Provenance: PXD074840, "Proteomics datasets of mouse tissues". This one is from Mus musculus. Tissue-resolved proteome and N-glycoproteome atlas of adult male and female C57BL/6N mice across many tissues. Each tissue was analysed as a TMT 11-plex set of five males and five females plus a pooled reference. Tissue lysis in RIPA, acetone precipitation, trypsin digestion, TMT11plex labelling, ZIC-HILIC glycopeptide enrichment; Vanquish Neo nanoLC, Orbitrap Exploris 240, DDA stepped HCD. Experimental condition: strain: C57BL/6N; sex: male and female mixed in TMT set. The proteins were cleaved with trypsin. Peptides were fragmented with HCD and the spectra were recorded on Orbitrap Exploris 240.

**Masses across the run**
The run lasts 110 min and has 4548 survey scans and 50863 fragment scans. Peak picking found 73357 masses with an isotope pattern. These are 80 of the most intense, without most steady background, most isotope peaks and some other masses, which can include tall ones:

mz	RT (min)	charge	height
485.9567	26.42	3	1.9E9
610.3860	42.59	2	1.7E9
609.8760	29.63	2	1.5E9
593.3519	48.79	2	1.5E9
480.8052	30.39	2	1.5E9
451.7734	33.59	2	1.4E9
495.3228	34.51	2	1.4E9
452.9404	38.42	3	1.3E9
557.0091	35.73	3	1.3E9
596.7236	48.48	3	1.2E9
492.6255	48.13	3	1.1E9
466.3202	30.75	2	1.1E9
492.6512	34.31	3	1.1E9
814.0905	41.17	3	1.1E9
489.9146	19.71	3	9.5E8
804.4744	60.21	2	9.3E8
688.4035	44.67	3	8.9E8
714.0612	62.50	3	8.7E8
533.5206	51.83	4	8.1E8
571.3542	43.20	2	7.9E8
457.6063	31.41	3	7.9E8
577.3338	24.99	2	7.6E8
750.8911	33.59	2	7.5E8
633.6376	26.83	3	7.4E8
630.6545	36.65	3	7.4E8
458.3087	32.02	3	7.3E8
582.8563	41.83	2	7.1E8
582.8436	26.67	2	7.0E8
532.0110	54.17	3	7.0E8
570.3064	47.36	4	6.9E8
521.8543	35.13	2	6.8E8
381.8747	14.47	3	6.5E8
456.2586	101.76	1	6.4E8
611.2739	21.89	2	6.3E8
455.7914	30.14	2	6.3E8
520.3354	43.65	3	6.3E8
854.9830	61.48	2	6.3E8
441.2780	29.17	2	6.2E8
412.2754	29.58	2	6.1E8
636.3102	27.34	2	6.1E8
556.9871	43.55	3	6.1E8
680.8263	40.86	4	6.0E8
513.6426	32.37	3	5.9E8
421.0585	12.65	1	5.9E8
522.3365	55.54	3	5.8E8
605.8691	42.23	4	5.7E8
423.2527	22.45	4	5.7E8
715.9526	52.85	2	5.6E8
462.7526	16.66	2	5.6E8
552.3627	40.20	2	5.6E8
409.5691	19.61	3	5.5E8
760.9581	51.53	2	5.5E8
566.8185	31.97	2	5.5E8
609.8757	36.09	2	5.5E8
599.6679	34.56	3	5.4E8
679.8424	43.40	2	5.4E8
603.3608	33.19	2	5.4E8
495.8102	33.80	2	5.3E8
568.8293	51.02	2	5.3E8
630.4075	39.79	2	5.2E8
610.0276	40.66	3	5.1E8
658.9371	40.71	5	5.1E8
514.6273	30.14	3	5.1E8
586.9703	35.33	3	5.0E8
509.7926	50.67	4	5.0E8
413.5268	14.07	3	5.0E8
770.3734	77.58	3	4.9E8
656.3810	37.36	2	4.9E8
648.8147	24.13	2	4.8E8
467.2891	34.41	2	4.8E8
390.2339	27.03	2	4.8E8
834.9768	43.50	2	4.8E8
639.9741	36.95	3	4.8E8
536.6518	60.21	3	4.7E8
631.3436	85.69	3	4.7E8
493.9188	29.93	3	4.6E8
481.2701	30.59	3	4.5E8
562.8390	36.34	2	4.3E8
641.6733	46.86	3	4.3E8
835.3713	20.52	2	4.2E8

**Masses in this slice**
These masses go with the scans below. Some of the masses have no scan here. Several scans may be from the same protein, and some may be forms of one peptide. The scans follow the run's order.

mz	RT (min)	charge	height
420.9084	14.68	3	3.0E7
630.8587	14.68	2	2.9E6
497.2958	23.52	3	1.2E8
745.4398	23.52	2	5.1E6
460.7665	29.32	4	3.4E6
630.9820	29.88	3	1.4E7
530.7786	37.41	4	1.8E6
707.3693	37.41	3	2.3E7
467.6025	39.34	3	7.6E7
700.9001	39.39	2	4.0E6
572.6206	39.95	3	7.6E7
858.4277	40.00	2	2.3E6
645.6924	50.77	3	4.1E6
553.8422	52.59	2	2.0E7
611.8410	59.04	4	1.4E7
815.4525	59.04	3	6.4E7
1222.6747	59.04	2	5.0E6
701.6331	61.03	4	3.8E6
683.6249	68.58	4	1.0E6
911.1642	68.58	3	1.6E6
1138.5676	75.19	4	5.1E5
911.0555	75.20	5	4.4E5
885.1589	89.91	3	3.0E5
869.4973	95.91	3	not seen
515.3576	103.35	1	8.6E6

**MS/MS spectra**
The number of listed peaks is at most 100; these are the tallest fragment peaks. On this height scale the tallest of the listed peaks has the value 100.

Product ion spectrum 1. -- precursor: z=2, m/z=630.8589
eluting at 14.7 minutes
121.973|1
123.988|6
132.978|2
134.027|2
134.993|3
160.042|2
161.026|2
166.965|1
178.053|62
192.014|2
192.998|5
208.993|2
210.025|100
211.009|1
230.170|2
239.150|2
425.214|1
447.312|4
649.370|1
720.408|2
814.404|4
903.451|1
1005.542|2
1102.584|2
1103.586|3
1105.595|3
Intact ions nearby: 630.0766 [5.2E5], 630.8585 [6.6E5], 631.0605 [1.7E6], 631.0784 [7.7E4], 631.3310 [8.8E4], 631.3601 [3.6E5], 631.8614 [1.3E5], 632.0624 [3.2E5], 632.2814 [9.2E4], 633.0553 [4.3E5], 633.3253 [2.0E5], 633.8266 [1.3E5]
Fragment ions:
- 447.312: y2
- 649.370: y4
- 720.408: y5
- 1005.542: y8
- 814.404: b8
- 239.150: b2-NH3
- 425.214: b4-NH3
- 230.170: tag ion
Top candidate: VRGEVASDAK[TMT6plex], very likely
From: Galectin-1 (Lgals1, P16045)

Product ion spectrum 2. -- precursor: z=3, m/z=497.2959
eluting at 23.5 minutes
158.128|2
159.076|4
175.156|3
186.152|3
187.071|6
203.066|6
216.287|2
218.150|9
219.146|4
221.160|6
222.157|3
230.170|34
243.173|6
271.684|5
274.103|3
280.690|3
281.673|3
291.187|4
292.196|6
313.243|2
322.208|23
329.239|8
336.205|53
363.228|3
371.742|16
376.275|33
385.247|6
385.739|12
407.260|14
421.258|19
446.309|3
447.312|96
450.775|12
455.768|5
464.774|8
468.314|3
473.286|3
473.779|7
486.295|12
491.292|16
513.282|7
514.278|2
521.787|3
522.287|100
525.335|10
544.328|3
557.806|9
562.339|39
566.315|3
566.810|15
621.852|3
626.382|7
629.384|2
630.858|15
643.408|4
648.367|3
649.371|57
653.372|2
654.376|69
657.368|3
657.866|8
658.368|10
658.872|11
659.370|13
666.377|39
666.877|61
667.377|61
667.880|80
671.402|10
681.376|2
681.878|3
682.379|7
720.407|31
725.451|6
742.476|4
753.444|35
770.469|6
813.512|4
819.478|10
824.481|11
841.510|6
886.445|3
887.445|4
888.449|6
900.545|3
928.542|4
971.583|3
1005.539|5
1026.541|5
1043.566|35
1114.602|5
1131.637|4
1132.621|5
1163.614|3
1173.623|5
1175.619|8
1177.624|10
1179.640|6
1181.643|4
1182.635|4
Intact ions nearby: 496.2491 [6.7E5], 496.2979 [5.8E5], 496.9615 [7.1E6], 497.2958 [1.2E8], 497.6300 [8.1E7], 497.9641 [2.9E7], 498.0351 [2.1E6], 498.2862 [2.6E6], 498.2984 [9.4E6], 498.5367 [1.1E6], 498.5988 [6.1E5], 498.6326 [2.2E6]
Against scan 1, this peptide measures about 229.16 Da heavier. Shared peaks include scan 1's y2, y4, y5 and y8. Shifted by that mass: that scan's b8 to 1043.566.
Fragment ions:
- 376.275: y1
- 447.312: y2
- 562.339: y3
- 281.673: y3++
- 649.371: y4
- 720.407: y5
- 819.478: y6
- 1005.539: y8
- 329.239: b1
- 243.173: b2++
- 271.684: b3++
- 671.402: b4
- 336.205: b4++
- 770.469: b5
- 385.739: b5++
- 841.510: b6
- 421.258: b6++
- 928.542: b7
- 464.774: b7++
- 1043.566: b8
- 522.287: b8++
- 1114.602: b9
- 557.806: b9++
- 544.328: y3-H2O
- 468.314: b2-NH3
- 525.335: b3-NH3
- 654.376: b4-NH3
- 753.444: b5-NH3
- 824.481: b6-NH3
- 455.768: b7-H2O++
- 1026.541: b8-NH3
- 513.282: b8-H2O++
- 643.408: a4
- 742.476: a5
- 813.512: a6
- 900.545: a7
- 491.292: precursor-H2O+++
- 159.076: internal AS
- 187.071: internal GE
- 203.066: internal SD
- 274.103: internal ASD
- 230.170: tag ion
Top candidate: [TMT6plex]-VRGEVASDAK[TMT6plex], near certain
From: Galectin-1 (Lgals1, P16045)

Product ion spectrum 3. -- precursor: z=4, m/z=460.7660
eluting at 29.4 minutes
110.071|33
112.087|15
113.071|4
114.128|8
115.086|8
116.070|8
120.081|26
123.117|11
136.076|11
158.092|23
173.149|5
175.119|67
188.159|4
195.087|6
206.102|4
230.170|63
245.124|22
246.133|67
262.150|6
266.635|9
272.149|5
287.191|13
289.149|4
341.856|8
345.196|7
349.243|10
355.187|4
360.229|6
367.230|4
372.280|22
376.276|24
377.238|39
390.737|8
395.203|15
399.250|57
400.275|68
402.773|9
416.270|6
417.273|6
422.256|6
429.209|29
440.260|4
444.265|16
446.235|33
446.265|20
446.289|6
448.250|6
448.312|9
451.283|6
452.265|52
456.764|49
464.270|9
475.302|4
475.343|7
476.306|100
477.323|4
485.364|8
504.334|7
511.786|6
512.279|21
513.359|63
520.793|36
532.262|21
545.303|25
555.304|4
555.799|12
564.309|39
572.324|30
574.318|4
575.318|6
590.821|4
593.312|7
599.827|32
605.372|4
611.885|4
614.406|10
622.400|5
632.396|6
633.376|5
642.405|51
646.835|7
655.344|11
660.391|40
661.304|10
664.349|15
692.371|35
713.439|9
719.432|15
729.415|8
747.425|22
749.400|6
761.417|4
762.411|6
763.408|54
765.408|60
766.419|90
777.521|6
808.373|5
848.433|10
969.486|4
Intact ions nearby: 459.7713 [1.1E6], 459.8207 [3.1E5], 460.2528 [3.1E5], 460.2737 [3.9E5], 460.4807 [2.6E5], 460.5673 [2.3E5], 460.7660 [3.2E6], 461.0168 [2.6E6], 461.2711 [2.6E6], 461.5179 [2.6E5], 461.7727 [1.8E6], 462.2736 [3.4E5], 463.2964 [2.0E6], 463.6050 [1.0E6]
Fragment ions:
- 376.276: y1
- 399.250: y5++
- 456.764: y6++
- 520.793: y7++
- 564.309: y8++
- 599.827: y9++
- 664.349: y10++
- 287.191: b1
- 400.275: b2
- 513.359: b3
- 642.405: b4
- 713.439: b5
- 390.737: y5-NH3++
- 448.250: y6-NH3++
- 511.786: y7-H2O++
- 512.279: y7-NH3++
- 555.304: y8-H2O++
- 555.799: y8-NH3++
- 590.821: y9-H2O++
- 655.344: y10-H2O++
- 372.280: a2
- 485.364: a3
- 614.406: a4
- 110.071: immonium H
- 112.087: immonium R-NH3
- 230.170: tag ion
Top candidate: [TMT6plex]-GLLEASQDGAHRK[TMT6plex], near certain
From: Protein-cysteine N-palmitoyltransferase HHAT-like protein (Hhatl, Q9D1G3)

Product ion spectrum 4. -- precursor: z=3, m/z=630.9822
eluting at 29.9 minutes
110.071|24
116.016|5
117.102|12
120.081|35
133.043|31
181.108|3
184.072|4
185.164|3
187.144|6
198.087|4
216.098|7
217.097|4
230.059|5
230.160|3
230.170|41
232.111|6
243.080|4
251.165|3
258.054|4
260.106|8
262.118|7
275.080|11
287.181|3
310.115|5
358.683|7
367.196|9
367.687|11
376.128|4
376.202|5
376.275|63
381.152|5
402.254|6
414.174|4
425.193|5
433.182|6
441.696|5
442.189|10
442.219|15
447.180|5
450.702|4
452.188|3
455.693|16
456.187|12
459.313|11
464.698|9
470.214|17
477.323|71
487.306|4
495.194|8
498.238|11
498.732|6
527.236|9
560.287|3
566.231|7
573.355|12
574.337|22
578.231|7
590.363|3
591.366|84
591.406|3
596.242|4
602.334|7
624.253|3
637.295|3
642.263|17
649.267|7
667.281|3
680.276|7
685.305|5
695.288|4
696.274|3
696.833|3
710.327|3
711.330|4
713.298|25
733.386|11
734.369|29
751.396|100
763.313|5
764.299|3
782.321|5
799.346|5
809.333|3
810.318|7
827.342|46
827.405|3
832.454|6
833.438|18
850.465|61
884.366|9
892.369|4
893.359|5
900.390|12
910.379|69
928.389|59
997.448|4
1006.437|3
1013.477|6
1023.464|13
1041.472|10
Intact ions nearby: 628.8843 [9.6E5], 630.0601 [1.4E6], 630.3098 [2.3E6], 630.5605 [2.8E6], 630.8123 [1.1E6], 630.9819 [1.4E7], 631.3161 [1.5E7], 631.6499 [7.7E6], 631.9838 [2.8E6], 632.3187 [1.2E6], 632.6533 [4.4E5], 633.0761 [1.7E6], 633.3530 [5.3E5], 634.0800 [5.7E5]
Fragment ions:
- 376.275: y1
- 477.323: y2
- 591.366: y3
- 751.396: y4
- 376.202: y4++
- 850.465: y5
- 262.118: b2
- 470.214: b4
- 527.236: b5
- 642.263: b6
- 713.298: b7
- 827.342: b8
- 414.174: b8++
- 928.389: b9
- 464.698: b9++
- 1041.472: b10
- 459.313: y2-H2O
- 230.160: y2-H2O++
- 573.355: y3-H2O
- 574.337: y3-NH3
- 287.181: y3-H2O++
- 733.386: y4-H2O
- 734.369: y4-NH3
- 367.196: y4-H2O++
- 367.687: y4-NH3++
- 832.454: y5-H2O
- 833.438: y5-NH3
- 624.253: b6-H2O
- 695.288: b7-H2O
- 696.274: b7-NH3
- 809.333: b8-H2O
- 810.318: b8-NH3
- 910.379: b9-H2O
- 455.693: b9-H2O++
- 456.187: b9-NH3++
- 1023.464: b10-H2O
- 442.219: a4
- 685.305: a7
- 799.346: a8
- 900.390: a9
- 1013.477: a10
- 198.087: internal NT-H2O
- 216.098: internal NT
- 232.111: internal VC[Carbamidomethyl]-CO
- 260.106: internal VC[Carbamidomethyl]
- 275.080: internal C[Carbamidomethyl]N
- 310.115: internal HGD
- 376.128: internal C[Carbamidomethyl]NT
- 381.152: internal AHGD
- 110.071: immonium H
- 120.081: immonium F
- 133.043: immonium C(cam)
- 230.170: tag ion
Top candidate: FNAHGDANTIVC[Carbamidomethyl]NTK[TMT6plex], near certain
From: Galectin-1 (Lgals1, P16045)

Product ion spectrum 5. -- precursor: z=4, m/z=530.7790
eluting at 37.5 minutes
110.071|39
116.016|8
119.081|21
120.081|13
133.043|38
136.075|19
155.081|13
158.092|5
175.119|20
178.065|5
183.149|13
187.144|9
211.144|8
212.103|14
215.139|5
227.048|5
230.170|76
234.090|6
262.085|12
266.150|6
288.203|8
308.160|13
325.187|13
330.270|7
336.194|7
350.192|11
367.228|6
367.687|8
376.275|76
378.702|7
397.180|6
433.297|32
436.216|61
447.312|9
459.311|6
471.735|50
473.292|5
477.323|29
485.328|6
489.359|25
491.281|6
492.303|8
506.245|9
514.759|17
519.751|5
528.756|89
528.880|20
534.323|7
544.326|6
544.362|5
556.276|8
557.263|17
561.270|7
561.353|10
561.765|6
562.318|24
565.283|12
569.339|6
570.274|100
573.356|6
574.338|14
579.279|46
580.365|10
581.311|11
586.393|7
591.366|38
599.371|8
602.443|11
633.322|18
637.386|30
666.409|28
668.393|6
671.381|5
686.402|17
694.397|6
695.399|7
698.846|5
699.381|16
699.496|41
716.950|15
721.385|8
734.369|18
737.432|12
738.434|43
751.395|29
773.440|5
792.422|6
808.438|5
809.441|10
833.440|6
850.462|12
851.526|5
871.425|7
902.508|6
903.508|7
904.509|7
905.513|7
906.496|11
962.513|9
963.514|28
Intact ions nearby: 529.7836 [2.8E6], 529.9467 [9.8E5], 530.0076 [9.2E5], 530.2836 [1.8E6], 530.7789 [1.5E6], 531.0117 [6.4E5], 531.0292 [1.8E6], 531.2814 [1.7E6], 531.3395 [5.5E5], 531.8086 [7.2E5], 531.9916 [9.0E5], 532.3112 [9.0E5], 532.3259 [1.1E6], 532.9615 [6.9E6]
Against scan 4, the neutral mass is about 229.16 Da heavier. Recurring here: that scan's y1, y2, y3, y4 and y5. Shifted by that mass, divided by the ion's charge: scan 4's b2 to 491.281, b4 to 699.381, b6 to 871.425, b8++ to 528.756, b9++ to 579.279.
Fragment ions:
- 376.275: y1
- 477.323: y2
- 591.366: y3
- 751.395: y4
- 850.462: y5
- 491.281: b2
- 562.318: b3
- 699.381: b4
- 350.192: b4++
- 378.702: b5++
- 871.425: b6
- 436.216: b6++
- 471.735: b7++
- 528.756: b8++
- 579.279: b9++
- 459.311: y2-H2O
- 573.356: y3-H2O
- 574.338: y3-NH3
- 734.369: y4-NH3
- 367.687: y4-NH3++
- 833.440: y5-NH3
- 581.311: y8-NH3++
- 519.751: b8-H2O++
- 570.274: b9-H2O++
- 534.323: a3
- 671.381: a4
- 187.144: internal TI-CO
- 215.139: internal TI
- 110.071: immonium H
- 120.081: immonium F
- 133.043: immonium C(cam)
- 230.170: tag ion
Top candidate: [TMT6plex]-FNAHGDANTIVC[Carbamidomethyl]NTK[TMT6plex], near certain
From: Galectin-1 (Lgals1, P16045)

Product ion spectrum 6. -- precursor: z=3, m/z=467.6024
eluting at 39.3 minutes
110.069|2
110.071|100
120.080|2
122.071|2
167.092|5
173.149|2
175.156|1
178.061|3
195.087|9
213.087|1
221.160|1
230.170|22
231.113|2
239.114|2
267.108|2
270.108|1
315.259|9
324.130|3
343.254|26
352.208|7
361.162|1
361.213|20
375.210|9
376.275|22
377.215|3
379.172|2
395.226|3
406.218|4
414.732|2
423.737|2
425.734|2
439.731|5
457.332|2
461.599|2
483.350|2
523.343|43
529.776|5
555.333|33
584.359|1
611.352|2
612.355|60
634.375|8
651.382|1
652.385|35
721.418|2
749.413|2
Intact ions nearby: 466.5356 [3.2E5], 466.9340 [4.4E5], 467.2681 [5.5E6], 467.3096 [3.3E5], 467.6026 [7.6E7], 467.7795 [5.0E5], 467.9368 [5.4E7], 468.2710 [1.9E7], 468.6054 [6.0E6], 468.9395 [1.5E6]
Fragment ions:
- 376.275: y1
- 523.343: y2
- 652.385: y3
- 395.226: y4++
- 423.737: y5++
- 529.776: y7++
- 343.254: b1
- 555.333: b3
- 612.355: b4
- 749.413: b5
- 375.210: b5++
- 439.731: b6++
- 634.375: y3-H2O
- 414.732: y5-H2O++
- 315.259: a1
- 584.359: a4
- 721.418: a5
- 461.599: precursor-H2O+++
- 167.092: internal GH-CO
- 195.087: internal GH
- 213.087: internal PD
- 239.114: internal HE-CO
- 267.108: internal HE
- 270.108: internal PDG
- 324.130: internal GHE
- 110.071: immonium H
- 120.080: immonium F
- 230.170: tag ion
Top candidate: [TMT6plex]-LPDGHEFK[TMT6plex], near certain
From: Galectin-1 (Lgals1, P16045)

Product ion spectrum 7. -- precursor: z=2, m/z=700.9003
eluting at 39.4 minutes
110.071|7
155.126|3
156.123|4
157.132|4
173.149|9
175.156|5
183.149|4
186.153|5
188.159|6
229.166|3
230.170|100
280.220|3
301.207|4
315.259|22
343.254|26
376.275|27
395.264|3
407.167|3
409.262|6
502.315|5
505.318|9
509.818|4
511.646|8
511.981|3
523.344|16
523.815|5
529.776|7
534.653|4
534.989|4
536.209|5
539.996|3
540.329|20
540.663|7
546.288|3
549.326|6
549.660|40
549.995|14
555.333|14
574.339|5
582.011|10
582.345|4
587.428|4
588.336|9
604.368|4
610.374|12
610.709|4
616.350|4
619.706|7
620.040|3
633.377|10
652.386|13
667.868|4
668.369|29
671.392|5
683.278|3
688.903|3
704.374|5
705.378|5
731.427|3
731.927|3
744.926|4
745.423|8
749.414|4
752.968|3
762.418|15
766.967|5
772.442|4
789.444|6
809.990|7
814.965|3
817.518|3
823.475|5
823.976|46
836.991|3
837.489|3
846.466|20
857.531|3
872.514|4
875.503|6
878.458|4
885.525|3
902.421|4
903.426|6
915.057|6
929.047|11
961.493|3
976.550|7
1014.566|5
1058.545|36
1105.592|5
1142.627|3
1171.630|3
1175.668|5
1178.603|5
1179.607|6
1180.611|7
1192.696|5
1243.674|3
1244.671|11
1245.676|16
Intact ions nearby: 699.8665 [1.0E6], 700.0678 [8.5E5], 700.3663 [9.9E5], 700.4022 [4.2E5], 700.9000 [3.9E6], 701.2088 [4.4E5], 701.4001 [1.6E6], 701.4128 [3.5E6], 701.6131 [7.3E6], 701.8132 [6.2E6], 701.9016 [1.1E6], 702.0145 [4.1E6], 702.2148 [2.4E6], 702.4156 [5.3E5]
The same neutral mass as scan 6, in a different charge state and at about the same time. The peaks in common include that scan's b1, b3, b5, y1, y2, y3 and y7++.
Fragment ions:
- 376.275: y1
- 523.344: y2
- 652.386: y3
- 789.444: y4
- 846.466: y5
- 961.493: y6
- 1058.545: y7
- 529.776: y7++
- 343.254: b1
- 555.333: b3
- 749.414: b5
- 878.458: b6
- 315.259: a1
- 407.167: internal PDGH
- 536.209: internal PDGHE
- 683.278: internal PDGHEF
- 110.071: immonium H
- 230.170: tag ion
Top candidate: [TMT6plex]-LPDGHEFK[TMT6plex], near certain
From: Galectin-1 (Lgals1, P16045)

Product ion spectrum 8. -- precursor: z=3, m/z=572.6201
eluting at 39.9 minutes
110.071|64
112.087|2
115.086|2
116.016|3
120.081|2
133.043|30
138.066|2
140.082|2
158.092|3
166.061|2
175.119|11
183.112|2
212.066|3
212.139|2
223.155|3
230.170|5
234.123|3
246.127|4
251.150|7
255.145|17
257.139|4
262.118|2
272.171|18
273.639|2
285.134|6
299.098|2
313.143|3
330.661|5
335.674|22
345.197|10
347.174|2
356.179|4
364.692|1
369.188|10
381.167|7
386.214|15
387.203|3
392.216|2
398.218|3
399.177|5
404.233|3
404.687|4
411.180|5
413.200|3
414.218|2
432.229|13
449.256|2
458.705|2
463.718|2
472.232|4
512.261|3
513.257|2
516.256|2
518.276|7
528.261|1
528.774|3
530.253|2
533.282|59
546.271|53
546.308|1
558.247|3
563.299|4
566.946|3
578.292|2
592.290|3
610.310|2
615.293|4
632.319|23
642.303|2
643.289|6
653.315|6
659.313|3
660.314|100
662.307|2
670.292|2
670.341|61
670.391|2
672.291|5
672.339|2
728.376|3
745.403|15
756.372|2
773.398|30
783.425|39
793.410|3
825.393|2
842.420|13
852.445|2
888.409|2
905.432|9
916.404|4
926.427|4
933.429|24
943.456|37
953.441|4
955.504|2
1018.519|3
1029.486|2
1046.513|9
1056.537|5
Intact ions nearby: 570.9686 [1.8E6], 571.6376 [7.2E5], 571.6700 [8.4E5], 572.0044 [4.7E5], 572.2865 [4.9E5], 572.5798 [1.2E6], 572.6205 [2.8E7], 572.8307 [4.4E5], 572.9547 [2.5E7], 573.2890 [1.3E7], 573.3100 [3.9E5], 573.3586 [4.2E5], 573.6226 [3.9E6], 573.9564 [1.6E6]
Fragment ions:
- 175.119: y1
- 272.171: y2
- 386.214: y3
- 533.282: y4
- 670.341: y5
- 335.674: y5++
- 783.425: y6
- 392.216: y6++
- 943.456: y7
- 472.232: y7++
- 1056.537: y8
- 528.774: y8++
- 345.197: b1
- 432.229: b2
- 546.271: b3
- 660.314: b4
- 773.398: b5
- 933.429: b6
- 1046.513: b7
- 592.290: b8++
- 158.092: y1-NH3
- 255.145: y2-NH3
- 369.188: y3-NH3
- 516.256: y4-NH3
- 653.315: y5-NH3
- 926.427: y7-NH3
- 463.718: y7-NH3++
- 414.218: b2-H2O
- 528.261: b3-H2O
- 642.303: b4-H2O
- 643.289: b4-NH3
- 756.372: b5-NH3
- 916.404: b6-NH3
- 1029.486: b7-NH3
- 404.233: a2
- 518.276: a3
- 632.319: a4
- 745.403: a5
- 905.432: a6
- 1018.519: a7
- 566.946: precursor-NH3+++
- 223.155: internal LH-CO
- 234.123: internal FN-CO
- 251.150: internal LH
- 257.139: internal HF-CO
- 262.118: internal FN
- 285.134: internal HF
- 387.203: internal LC[Carbamidomethyl]L
- 398.218: internal LHF
- 399.177: internal HFN
- 411.180: internal C[Carbamidomethyl]LH
- 512.261: internal LHFN
- 558.247: internal C[Carbamidomethyl]LHF
- 110.071: immonium H
- 112.087: immonium R-NH3
- 120.081: immonium F
- 133.043: immonium C(cam)
- 230.170: tag ion
Top candidate: [TMT6plex]-DSNNLC[Carbamidomethyl]LHFNPR, near certain
From: Galectin-1 (Lgals1, P16045)

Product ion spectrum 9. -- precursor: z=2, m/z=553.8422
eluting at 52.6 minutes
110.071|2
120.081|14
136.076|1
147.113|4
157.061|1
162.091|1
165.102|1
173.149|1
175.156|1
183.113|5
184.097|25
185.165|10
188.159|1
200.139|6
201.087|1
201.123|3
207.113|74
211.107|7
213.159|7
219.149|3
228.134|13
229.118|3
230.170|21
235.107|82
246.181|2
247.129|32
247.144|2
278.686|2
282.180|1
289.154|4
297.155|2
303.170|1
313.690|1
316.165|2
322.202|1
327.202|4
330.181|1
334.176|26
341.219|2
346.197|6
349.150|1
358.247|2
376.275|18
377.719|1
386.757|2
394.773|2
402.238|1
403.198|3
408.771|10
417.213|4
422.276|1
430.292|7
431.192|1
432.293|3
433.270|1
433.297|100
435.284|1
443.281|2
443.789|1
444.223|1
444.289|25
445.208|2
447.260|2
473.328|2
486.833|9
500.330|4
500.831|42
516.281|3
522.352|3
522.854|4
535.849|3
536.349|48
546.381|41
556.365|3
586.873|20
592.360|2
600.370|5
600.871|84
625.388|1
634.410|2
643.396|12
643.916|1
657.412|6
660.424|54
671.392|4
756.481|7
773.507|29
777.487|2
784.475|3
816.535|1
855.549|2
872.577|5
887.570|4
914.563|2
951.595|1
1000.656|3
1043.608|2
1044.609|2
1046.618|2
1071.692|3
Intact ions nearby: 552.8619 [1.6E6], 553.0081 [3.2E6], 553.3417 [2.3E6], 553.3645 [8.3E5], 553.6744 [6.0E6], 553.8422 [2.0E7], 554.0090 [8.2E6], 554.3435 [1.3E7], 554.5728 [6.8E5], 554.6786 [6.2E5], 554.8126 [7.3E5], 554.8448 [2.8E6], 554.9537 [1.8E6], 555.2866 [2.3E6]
Fragment ions:
- 376.275: y1
- 433.297: y2
- 546.381: y3
- 660.424: y4
- 773.507: y5
- 872.577: y6
- 235.107: b2
- 334.176: b3
- 447.260: b4
- 643.396: y4-NH3
- 322.202: y4-NH3++
- 756.481: y5-NH3
- 855.549: y6-NH3
- 316.165: b3-H2O
- 207.113: a2
- 185.165: internal VL-CO
- 200.139: internal LN-CO
- 213.159: internal VL
- 219.149: internal FV-CO
- 228.134: internal LN
- 247.144: internal FV
- 327.202: internal VLN
- 341.219: internal LNL
- 120.081: immonium F
- 230.170: tag ion
Top candidate: SFVLNLGK[TMT6plex], near certain
From: Galectin-1 (Lgals1, P16045)

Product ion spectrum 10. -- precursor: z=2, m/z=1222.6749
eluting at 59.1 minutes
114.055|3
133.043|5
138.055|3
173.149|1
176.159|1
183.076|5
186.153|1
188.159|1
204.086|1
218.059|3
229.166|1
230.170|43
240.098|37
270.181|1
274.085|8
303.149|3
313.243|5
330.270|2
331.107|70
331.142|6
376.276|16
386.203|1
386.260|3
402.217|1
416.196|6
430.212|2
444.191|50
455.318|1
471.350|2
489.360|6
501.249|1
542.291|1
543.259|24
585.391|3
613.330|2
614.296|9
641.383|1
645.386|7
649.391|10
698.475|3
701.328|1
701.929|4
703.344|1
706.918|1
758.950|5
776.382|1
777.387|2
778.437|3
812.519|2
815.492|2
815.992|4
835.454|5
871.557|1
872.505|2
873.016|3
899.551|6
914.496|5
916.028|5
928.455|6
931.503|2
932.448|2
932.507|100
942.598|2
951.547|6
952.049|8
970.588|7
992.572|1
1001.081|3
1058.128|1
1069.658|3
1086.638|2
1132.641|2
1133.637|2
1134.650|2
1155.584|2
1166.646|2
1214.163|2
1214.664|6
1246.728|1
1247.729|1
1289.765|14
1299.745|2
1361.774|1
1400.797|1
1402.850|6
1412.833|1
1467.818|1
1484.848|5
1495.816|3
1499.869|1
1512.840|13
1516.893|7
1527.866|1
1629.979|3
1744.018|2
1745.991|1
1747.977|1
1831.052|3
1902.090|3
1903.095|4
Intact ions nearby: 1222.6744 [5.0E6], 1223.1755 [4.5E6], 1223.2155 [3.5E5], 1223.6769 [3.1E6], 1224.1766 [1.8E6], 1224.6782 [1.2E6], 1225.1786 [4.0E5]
Fragment ions:
- 376.276: y1
- 489.360: y2
- 649.391: y3
- 778.437: y4
- 835.454: y5
- 932.507: y6
- 1289.765: y7
- 1402.850: y8
- 1516.893: y9
- 758.950: y9++
- 1629.979: y10
- 815.492: y10++
- 1744.018: y11
- 872.505: y11++
- 1831.052: y12
- 916.028: y12++
- 1902.090: y13
- 951.547: y13++
- 1001.081: y14++
- 114.055: b1
- 274.085: b2
- 331.107: b3
- 444.191: b4
- 543.259: b5
- 614.296: b6
- 701.328: b7
- 928.455: b9
- 1155.584: b11
- 1512.840: b12
- 471.350: y2-H2O
- 914.496: y6-H2O
- 1499.869: y9-NH3
- 992.572: y14-NH3++
- 1495.816: b12-NH3
- 416.196: a4
- 1484.848: a12
- 1214.163: precursor-NH3++
- 218.059: internal C[Carbamidomethyl]G
- 270.181: internal GLV
- 331.142: internal C[Carbamidomethyl]GL
- 386.203: internal ASNL
- 430.212: internal C[Carbamidomethyl]GLV
- 455.318: internal K[TMT6plex]P
- 585.391: internal NLK[TMT6plex]
- 641.383: internal K[TMT6plex]PGE
- 698.475: internal LNLK[TMT6plex]
- 133.043: immonium C(cam)
- 230.170: tag ion
- 815.992: y10++ M+1
- 952.049: y13++ M+1
- 1214.664: precursor-NH3++ M+1
- 1903.095: y13 M+1
Top candidate: [Acetyl]-AC[Carbamidomethyl]GLVASNLNLK[TMT6plex]PGEC[Carbamidomethyl]LK[TMT6plex], near certain
From: Galectin-1 (Lgals1, P16045)

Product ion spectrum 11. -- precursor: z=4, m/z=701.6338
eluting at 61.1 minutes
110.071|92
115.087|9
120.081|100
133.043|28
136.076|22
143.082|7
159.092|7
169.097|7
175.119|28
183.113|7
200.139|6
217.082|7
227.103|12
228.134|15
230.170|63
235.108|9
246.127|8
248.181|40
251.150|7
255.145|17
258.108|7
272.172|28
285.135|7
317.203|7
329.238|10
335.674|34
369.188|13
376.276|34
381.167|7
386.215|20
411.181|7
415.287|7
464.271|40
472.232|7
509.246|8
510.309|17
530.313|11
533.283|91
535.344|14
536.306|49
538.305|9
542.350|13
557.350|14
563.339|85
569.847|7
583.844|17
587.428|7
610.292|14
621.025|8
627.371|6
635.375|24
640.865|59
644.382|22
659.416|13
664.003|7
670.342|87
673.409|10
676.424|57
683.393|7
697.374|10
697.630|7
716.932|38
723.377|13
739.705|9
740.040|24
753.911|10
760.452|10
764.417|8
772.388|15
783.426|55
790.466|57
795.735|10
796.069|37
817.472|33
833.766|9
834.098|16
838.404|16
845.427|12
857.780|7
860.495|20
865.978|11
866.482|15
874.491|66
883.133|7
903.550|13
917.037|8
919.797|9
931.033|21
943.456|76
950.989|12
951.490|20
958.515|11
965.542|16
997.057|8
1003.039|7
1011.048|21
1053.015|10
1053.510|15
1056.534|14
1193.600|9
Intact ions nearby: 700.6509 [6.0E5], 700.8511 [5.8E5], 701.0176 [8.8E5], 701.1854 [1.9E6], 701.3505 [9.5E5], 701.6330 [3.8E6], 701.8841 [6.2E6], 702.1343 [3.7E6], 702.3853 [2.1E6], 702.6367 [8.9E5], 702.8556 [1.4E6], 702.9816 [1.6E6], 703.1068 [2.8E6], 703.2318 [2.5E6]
Against scan 8, this peptide measures about 1087.67 Da heavier. The peaks in common include that scan's y3, y4, y5, y5++, y6, y7, y7++ and y8.
Fragment ions:
- 175.119: y1
- 272.172: y2
- 386.215: y3
- 533.283: y4
- 670.342: y5
- 335.674: y5++
- 783.426: y6
- 943.456: y7
- 472.232: y7++
- 1056.534: y8
- 950.989: y14++
- 317.203: b1
- 464.271: b2
- 563.339: b3
- 676.424: b4
- 790.466: b5
- 903.550: b6
- 659.416: b8++
- 716.932: b9++
- 760.452: b10++
- 817.472: b11++
- 874.491: b12++
- 931.033: b13++
- 1011.048: b14++
- 255.145: y2-NH3
- 369.188: y3-NH3
- 865.978: b12-NH3++
- 535.344: a3
- 697.374: precursor-NH3++++
- 200.139: internal LN-CO
- 228.134: internal LN
- 251.150: internal LH
- 285.135: internal HF
- 411.181: internal C[Carbamidomethyl]LH
- 415.287: internal GK[TMT6plex]
- 530.313: internal GK[TMT6plex]D
- 110.071: immonium H
- 120.081: immonium F
- 133.043: immonium C(cam)
- 230.170: tag ion
- 697.630: precursor-NH3++++ M+1
- 866.482: b12-NH3++ M+1
- 951.490: y14++ M+1
Top candidate: [TMT6plex]-SFVLNLGK[TMT6plex]DSNNLC[Carbamidomethyl]LHFNPR, near certain
From: Galectin-1 (Lgals1, P16045)

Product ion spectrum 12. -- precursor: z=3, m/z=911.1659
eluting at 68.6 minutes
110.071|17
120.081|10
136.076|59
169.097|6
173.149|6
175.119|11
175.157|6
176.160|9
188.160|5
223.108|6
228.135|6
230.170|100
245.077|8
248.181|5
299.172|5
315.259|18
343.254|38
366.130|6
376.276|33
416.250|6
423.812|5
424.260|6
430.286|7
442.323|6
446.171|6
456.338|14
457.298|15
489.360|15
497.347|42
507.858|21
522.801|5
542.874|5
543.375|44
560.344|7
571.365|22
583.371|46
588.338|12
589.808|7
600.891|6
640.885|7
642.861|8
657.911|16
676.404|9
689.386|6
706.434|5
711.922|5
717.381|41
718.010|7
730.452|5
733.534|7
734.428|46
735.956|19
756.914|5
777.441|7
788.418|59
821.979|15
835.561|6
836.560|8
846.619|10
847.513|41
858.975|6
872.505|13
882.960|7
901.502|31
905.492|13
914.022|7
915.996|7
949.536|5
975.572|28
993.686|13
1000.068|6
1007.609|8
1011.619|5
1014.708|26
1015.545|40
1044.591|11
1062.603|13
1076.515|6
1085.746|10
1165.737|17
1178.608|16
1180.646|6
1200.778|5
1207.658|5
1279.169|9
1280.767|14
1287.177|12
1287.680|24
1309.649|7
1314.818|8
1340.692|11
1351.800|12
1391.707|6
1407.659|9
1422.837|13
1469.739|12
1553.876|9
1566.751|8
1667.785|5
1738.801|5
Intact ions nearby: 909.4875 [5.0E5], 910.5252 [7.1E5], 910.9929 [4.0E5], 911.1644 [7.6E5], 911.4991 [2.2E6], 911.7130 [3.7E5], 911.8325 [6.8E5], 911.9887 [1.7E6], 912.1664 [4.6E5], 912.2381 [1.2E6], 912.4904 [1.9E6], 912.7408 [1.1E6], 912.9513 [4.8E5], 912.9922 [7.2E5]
Fragment ions:
- 376.276: y1
- 489.360: y2
- 846.619: y3
- 423.812: y3++
- 993.686: y4
- 497.347: y4++
- 1165.737: y6
- 583.371: y6++
- 1280.767: y7
- 640.885: y7++
- 1351.800: y8
- 676.404: y8++
- 1422.837: y9
- 711.922: y9++
- 1553.876: y10
- 777.441: y10++
- 858.975: y11++
- 915.996: y12++
- 343.254: b1
- 457.298: b2
- 588.338: b3
- 717.381: b4
- 788.418: b5
- 901.502: b6
- 1015.545: b7
- 1178.608: b8
- 1309.649: b9
- 1566.751: b12
- 1738.801: b14
- 315.259: a1
- 560.344: a3
- 689.386: a4
- 905.492: precursor-NH3+++
- 228.135: internal IN
- 299.172: internal AIN
- 446.171: internal NMEA
- 120.081: immonium F
- 136.076: immonium Y
- 230.170: tag ion
Top candidate: [TMT6plex]-LNMEAINYMAADGDFK[TMT6plex]IK[TMT6plex], near certain
From: Galectin-1 (Lgals1, P16045)

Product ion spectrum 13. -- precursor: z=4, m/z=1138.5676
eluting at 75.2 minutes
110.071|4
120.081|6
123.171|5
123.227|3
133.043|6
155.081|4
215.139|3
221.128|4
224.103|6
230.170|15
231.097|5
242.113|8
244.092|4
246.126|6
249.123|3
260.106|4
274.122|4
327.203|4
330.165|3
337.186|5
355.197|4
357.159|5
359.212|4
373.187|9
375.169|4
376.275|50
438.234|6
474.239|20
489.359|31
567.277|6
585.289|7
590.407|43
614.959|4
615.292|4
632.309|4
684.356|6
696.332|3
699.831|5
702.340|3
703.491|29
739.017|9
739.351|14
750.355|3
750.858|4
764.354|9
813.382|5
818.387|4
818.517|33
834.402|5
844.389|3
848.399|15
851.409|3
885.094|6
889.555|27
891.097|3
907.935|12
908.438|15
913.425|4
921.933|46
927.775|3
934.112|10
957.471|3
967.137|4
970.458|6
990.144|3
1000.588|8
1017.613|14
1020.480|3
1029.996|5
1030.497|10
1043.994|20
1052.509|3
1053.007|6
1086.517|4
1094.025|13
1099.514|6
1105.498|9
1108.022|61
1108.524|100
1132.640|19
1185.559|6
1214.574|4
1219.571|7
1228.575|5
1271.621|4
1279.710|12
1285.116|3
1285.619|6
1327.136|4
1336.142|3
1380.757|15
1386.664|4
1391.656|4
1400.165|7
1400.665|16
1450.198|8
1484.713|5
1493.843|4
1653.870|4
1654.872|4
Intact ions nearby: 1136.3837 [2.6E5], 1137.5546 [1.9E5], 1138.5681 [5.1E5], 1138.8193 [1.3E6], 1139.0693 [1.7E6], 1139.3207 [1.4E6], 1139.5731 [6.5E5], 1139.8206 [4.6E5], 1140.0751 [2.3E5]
Fragment ions:
- 376.275: y1
- 489.359: y2
- 590.407: y3
- 703.491: y4
- 818.517: y5
- 889.555: y6
- 1017.613: y7
- 1132.640: y8
- 1279.710: y9
- 1380.757: y10
- 1493.843: y11
- 1653.870: y12
- 359.212: b1
- 474.239: b2
- 632.309: b4
- 818.387: b5
- 1105.498: b8
- 699.831: b10++
- 764.354: b11++
- 848.399: b13++
- 921.933: b14++
- 614.959: b14+++
- 970.458: b15++
- 1043.994: b16++
- 696.332: b16+++
- 1108.022: b17++
- 739.017: b17+++
- 1228.575: b20++
- 1285.116: b21++
- 1400.165: b23++
- 1000.588: y7-NH3
- 913.425: b14-NH3++
- 1099.514: b17-NH3++
- 1219.571: b20-H2O++
- 1327.136: b22-NH3++
- 1391.656: b23-NH3++
- 155.081: internal PG
- 215.139: internal IT
- 221.128: internal TF-CO
- 224.103: internal PGS-H2O
- 231.097: internal TE
- 242.113: internal PGS
- 244.092: internal DQ
- 246.126: internal C[Carbamidomethyl]I-CO
- 249.123: internal TF
- 260.106: internal VC[Carbamidomethyl]
- 274.122: internal C[Carbamidomethyl]I
- 330.165: internal TEV
- 355.197: internal PGSI
- 357.159: internal C[Carbamidomethyl]IT-H2O
- 373.187: internal PFQ
- 375.169: internal C[Carbamidomethyl]IT
- 585.289: internal PGSITE
- 110.071: immonium H
- 120.081: immonium F
- 133.043: immonium C(cam)
- 230.170: tag ion
- 615.292: b14+++ M+1
- 739.351: b17+++ M+1
- 1108.524: b17++ M+1
- 1285.619: b21++ M+1
- 1400.665: b23++ M+1
- 1654.872: y12 M+1
Top candidate: [TMT6plex]-EDGTWGTEHREPAFPFQPGSITEVC[Carbamidomethyl]ITFDQADLTIK[TMT6plex], near certain
From: Galectin-1 (Lgals1, P16045)

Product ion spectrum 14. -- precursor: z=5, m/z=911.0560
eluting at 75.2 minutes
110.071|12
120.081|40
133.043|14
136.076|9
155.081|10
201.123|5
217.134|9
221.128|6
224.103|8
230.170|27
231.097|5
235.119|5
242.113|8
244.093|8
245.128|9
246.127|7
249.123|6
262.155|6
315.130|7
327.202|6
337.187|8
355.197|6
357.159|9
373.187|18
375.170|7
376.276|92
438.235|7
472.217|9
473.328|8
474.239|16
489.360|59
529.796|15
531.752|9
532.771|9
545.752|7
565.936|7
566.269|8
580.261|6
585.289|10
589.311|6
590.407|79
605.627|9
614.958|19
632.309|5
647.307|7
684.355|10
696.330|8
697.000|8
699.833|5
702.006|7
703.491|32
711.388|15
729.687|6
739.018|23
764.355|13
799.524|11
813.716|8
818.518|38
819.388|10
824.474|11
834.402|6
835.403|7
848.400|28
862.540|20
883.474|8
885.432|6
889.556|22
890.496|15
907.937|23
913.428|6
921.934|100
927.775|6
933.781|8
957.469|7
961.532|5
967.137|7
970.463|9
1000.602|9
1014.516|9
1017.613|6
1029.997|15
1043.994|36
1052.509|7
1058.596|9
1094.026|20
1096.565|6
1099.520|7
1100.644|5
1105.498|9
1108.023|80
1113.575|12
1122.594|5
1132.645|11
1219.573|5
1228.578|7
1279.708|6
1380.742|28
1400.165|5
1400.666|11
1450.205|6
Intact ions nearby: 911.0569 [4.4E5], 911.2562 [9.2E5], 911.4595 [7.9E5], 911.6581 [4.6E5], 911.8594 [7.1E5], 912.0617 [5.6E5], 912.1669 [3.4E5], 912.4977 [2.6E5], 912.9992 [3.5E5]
Same neutral mass as scan 13, in a different charge state and at about the same time. Shared peaks include scan 13's y2, y3, y4, y5, y6, y7, y8 and y9.
Fragment ions:
- 376.276: y1
- 489.360: y2
- 590.407: y3
- 703.491: y4
- 818.518: y5
- 889.556: y6
- 1017.613: y7
- 1132.645: y8
- 1279.708: y9
- 474.239: b2
- 632.309: b4
- 1105.498: b8
- 699.833: b10++
- 764.355: b11++
- 848.400: b13++
- 565.936: b13+++
- 921.934: b14++
- 614.958: b14+++
- 970.463: b15++
- 647.307: b15+++
- 1043.994: b16++
- 696.330: b16+++
- 1108.023: b17++
- 739.018: b17+++
- 1228.578: b20++
- 819.388: b20+++
- 1400.165: b23++
- 933.781: b23+++
- 913.428: b14-NH3++
- 1099.520: b17-NH3++
- 1219.573: b20-H2O++
- 155.081: internal PG
- 201.123: internal SI
- 217.134: internal FP-CO
- 221.128: internal TF-CO
- 224.103: internal PGS-H2O
- 231.097: internal TE
- 242.113: internal PGS
- 244.093: internal DQ
- 245.128: internal FP
- 249.123: internal TF
- 315.130: internal DQA
- 355.197: internal PGSI
- 357.159: internal C[Carbamidomethyl]IT-H2O
- 373.187: internal PFQ
- 375.170: internal C[Carbamidomethyl]IT
- 585.289: internal PGSITE
- 110.071: immonium H
- 120.081: immonium F
- 133.043: immonium C(cam)
- 230.170: tag ion
- 566.269: b13+++ M+1
- 1400.666: b23++ M+1
Top candidate: [TMT6plex]-EDGTWGTEHREPAFPFQPGSITEVC[Carbamidomethyl]ITFDQADLTIK[TMT6plex], near certain
From: Galectin-1 (Lgals1, P16045)

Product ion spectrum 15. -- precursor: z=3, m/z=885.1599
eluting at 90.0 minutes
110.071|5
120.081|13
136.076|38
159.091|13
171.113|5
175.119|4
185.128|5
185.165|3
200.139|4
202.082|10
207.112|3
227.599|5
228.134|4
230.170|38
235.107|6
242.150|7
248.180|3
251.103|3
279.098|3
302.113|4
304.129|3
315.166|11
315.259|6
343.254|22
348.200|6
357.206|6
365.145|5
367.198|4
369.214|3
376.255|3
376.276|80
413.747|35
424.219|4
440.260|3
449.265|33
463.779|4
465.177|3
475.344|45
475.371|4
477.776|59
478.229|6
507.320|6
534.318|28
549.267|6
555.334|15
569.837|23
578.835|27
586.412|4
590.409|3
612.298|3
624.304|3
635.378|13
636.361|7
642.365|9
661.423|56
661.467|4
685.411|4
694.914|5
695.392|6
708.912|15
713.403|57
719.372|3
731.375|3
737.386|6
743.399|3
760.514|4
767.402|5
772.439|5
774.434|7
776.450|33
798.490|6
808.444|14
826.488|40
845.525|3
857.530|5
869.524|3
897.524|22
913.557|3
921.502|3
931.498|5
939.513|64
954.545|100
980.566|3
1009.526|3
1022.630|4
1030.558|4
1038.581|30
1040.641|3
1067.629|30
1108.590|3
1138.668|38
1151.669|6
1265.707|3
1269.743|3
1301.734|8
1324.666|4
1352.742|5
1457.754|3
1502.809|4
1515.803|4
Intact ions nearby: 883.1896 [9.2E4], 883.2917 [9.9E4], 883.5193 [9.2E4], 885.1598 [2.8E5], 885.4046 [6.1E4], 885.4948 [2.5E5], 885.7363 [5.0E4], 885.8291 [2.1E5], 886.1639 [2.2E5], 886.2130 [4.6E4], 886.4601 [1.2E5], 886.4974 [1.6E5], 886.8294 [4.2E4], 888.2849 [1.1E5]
Fragment ions:
- 376.276: y1
- 475.344: y2
- 661.423: y3
- 776.450: y4
- 939.513: y5
- 1038.581: y6
- 1151.669: y7
- 1265.707: y8
- 1352.742: y9
- 1515.803: y10
- 343.254: b1
- 555.334: b3
- 642.365: b4
- 713.403: b5
- 826.488: b6
- 897.524: b7
- 954.545: b8
- 1067.629: b9
- 1138.668: b10
- 1301.734: b11
- 1502.809: b13
- 921.502: y5-H2O
- 695.392: b5-H2O
- 315.259: a1
- 685.411: a5
- 798.490: a6
- 869.524: a7
- 171.113: internal GL
- 185.128: internal AL
- 200.139: internal NL-CO
- 202.082: internal SN
- 207.112: internal AY-CO
- 228.134: internal NL
- 235.107: internal AY
- 242.150: internal LAG
- 251.103: internal YS
- 279.098: internal YD
- 302.113: internal DW
- 315.166: internal SNL
- 365.145: internal YSN
- 465.177: internal YDW
- 478.229: internal YSNL
- 136.076: immonium Y
- 159.091: immonium W
- 230.170: tag ion
Top candidate: [TMT6plex]-LPDSALAGLAYSNLVYDWVK[TMT6plex], near certain
From: Protein-cysteine N-palmitoyltransferase HHAT-like protein (Hhatl, Q9D1G3)

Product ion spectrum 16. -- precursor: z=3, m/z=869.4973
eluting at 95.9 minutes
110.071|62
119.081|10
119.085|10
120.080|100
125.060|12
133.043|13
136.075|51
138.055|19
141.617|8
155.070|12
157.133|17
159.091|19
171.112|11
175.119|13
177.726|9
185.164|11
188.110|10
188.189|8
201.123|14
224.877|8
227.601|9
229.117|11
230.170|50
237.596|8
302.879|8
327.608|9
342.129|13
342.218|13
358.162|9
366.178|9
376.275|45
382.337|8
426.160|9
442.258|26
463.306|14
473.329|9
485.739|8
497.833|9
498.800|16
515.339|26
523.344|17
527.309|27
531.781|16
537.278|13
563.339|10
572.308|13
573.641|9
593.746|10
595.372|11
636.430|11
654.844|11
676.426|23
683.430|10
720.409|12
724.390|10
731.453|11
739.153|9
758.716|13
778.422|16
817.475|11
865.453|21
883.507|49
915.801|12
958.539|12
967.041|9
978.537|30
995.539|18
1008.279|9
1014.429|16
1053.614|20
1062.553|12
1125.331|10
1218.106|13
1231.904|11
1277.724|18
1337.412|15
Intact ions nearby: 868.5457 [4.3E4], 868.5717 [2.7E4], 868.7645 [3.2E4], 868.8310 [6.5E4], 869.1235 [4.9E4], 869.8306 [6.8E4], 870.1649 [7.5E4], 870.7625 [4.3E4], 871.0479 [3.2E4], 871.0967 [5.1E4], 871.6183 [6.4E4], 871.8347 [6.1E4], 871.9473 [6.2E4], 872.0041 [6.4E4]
Fragment ions:
- 175.119: y1
- 537.278: y5
- 778.422: y8
- 865.453: y9
- 978.537: y10
- 1277.724: y13
- 515.339: b3
- 683.430: b5
- 883.507: b7
- 1053.614: b9
- 136.075: immonium Y
- 230.170: tag ion
Top candidate: [TMT6plex]-TALPAAELGLYSLVLSGALAYAGR, very likely
From: Protein-cysteine N-palmitoyltransferase HHAT-like protein (Hhatl, Q9D1G3)

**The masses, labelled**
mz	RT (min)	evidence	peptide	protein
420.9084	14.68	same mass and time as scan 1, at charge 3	VRGEVASDAK[TMT6plex]	Lgals1
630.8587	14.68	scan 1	VRGEVASDAK[TMT6plex]	Lgals1
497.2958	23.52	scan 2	[TMT6plex]-VRGEVASDAK[TMT6plex]	Lgals1
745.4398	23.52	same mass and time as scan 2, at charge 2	[TMT6plex]-VRGEVASDAK[TMT6plex]	Lgals1
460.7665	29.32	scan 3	[TMT6plex]-GLLEASQDGAHRK[TMT6plex]	Hhatl
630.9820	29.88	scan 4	FNAHGDANTIVC[Carbamidomethyl]NTK[TMT6plex]	Lgals1
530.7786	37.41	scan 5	[TMT6plex]-FNAHGDANTIVC[Carbamidomethyl]NTK[TMT6plex]	Lgals1
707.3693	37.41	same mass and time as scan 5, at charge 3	[TMT6plex]-FNAHGDANTIVC[Carbamidomethyl]NTK[TMT6plex]	Lgals1
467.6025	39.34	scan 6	[TMT6plex]-LPDGHEFK[TMT6plex]	Lgals1
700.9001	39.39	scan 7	[TMT6plex]-LPDGHEFK[TMT6plex]	Lgals1
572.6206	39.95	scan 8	[TMT6plex]-DSNNLC[Carbamidomethyl]LHFNPR	Lgals1
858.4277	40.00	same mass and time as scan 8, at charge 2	[TMT6plex]-DSNNLC[Carbamidomethyl]LHFNPR	Lgals1
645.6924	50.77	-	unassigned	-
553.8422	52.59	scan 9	SFVLNLGK[TMT6plex]	Lgals1
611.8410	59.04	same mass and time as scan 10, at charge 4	[Acetyl]-AC[Carbamidomethyl]GLVASNLNLK[TMT6plex]PGEC[Carbamidomethyl]LK[TMT6plex]	Lgals1
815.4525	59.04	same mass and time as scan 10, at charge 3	[Acetyl]-AC[Carbamidomethyl]GLVASNLNLK[TMT6plex]PGEC[Carbamidomethyl]LK[TMT6plex]	Lgals1
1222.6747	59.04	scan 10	[Acetyl]-AC[Carbamidomethyl]GLVASNLNLK[TMT6plex]PGEC[Carbamidomethyl]LK[TMT6plex]	Lgals1
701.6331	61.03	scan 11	[TMT6plex]-SFVLNLGK[TMT6plex]DSNNLC[Carbamidomethyl]LHFNPR	Lgals1
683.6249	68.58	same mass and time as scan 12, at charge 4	[TMT6plex]-LNMEAINYMAADGDFK[TMT6plex]IK[TMT6plex]	Lgals1
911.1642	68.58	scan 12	[TMT6plex]-LNMEAINYMAADGDFK[TMT6plex]IK[TMT6plex]	Lgals1
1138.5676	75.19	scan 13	[TMT6plex]-EDGTWGTEHREPAFPFQPGSITEVC[Carbamidomethyl]ITFDQADLTIK[TMT6plex]	Lgals1
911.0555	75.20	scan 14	[TMT6plex]-EDGTWGTEHREPAFPFQPGSITEVC[Carbamidomethyl]ITFDQADLTIK[TMT6plex]	Lgals1
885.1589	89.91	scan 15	[TMT6plex]-LPDSALAGLAYSNLVYDWVK[TMT6plex]	Hhatl
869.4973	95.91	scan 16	[TMT6plex]-TALPAAELGLYSLVLSGALAYAGR	Hhatl
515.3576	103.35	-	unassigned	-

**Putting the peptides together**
- Scans 1, 2, 4, 5, 6, 7, 8, 9, 10, 11, 12, 13 and 14: 9 peptides of Galectin-1 (Lgals1, P16045). These scans cover residues 2-108 and 113-130 of its 135 residues.
- Scans 3, 15 and 16: 3 peptides of Protein-cysteine N-palmitoyltransferase HHAT-like protein (Hhatl, Q9D1G3). These scans cover residues 5-41 and 282-301 of its 503 residues.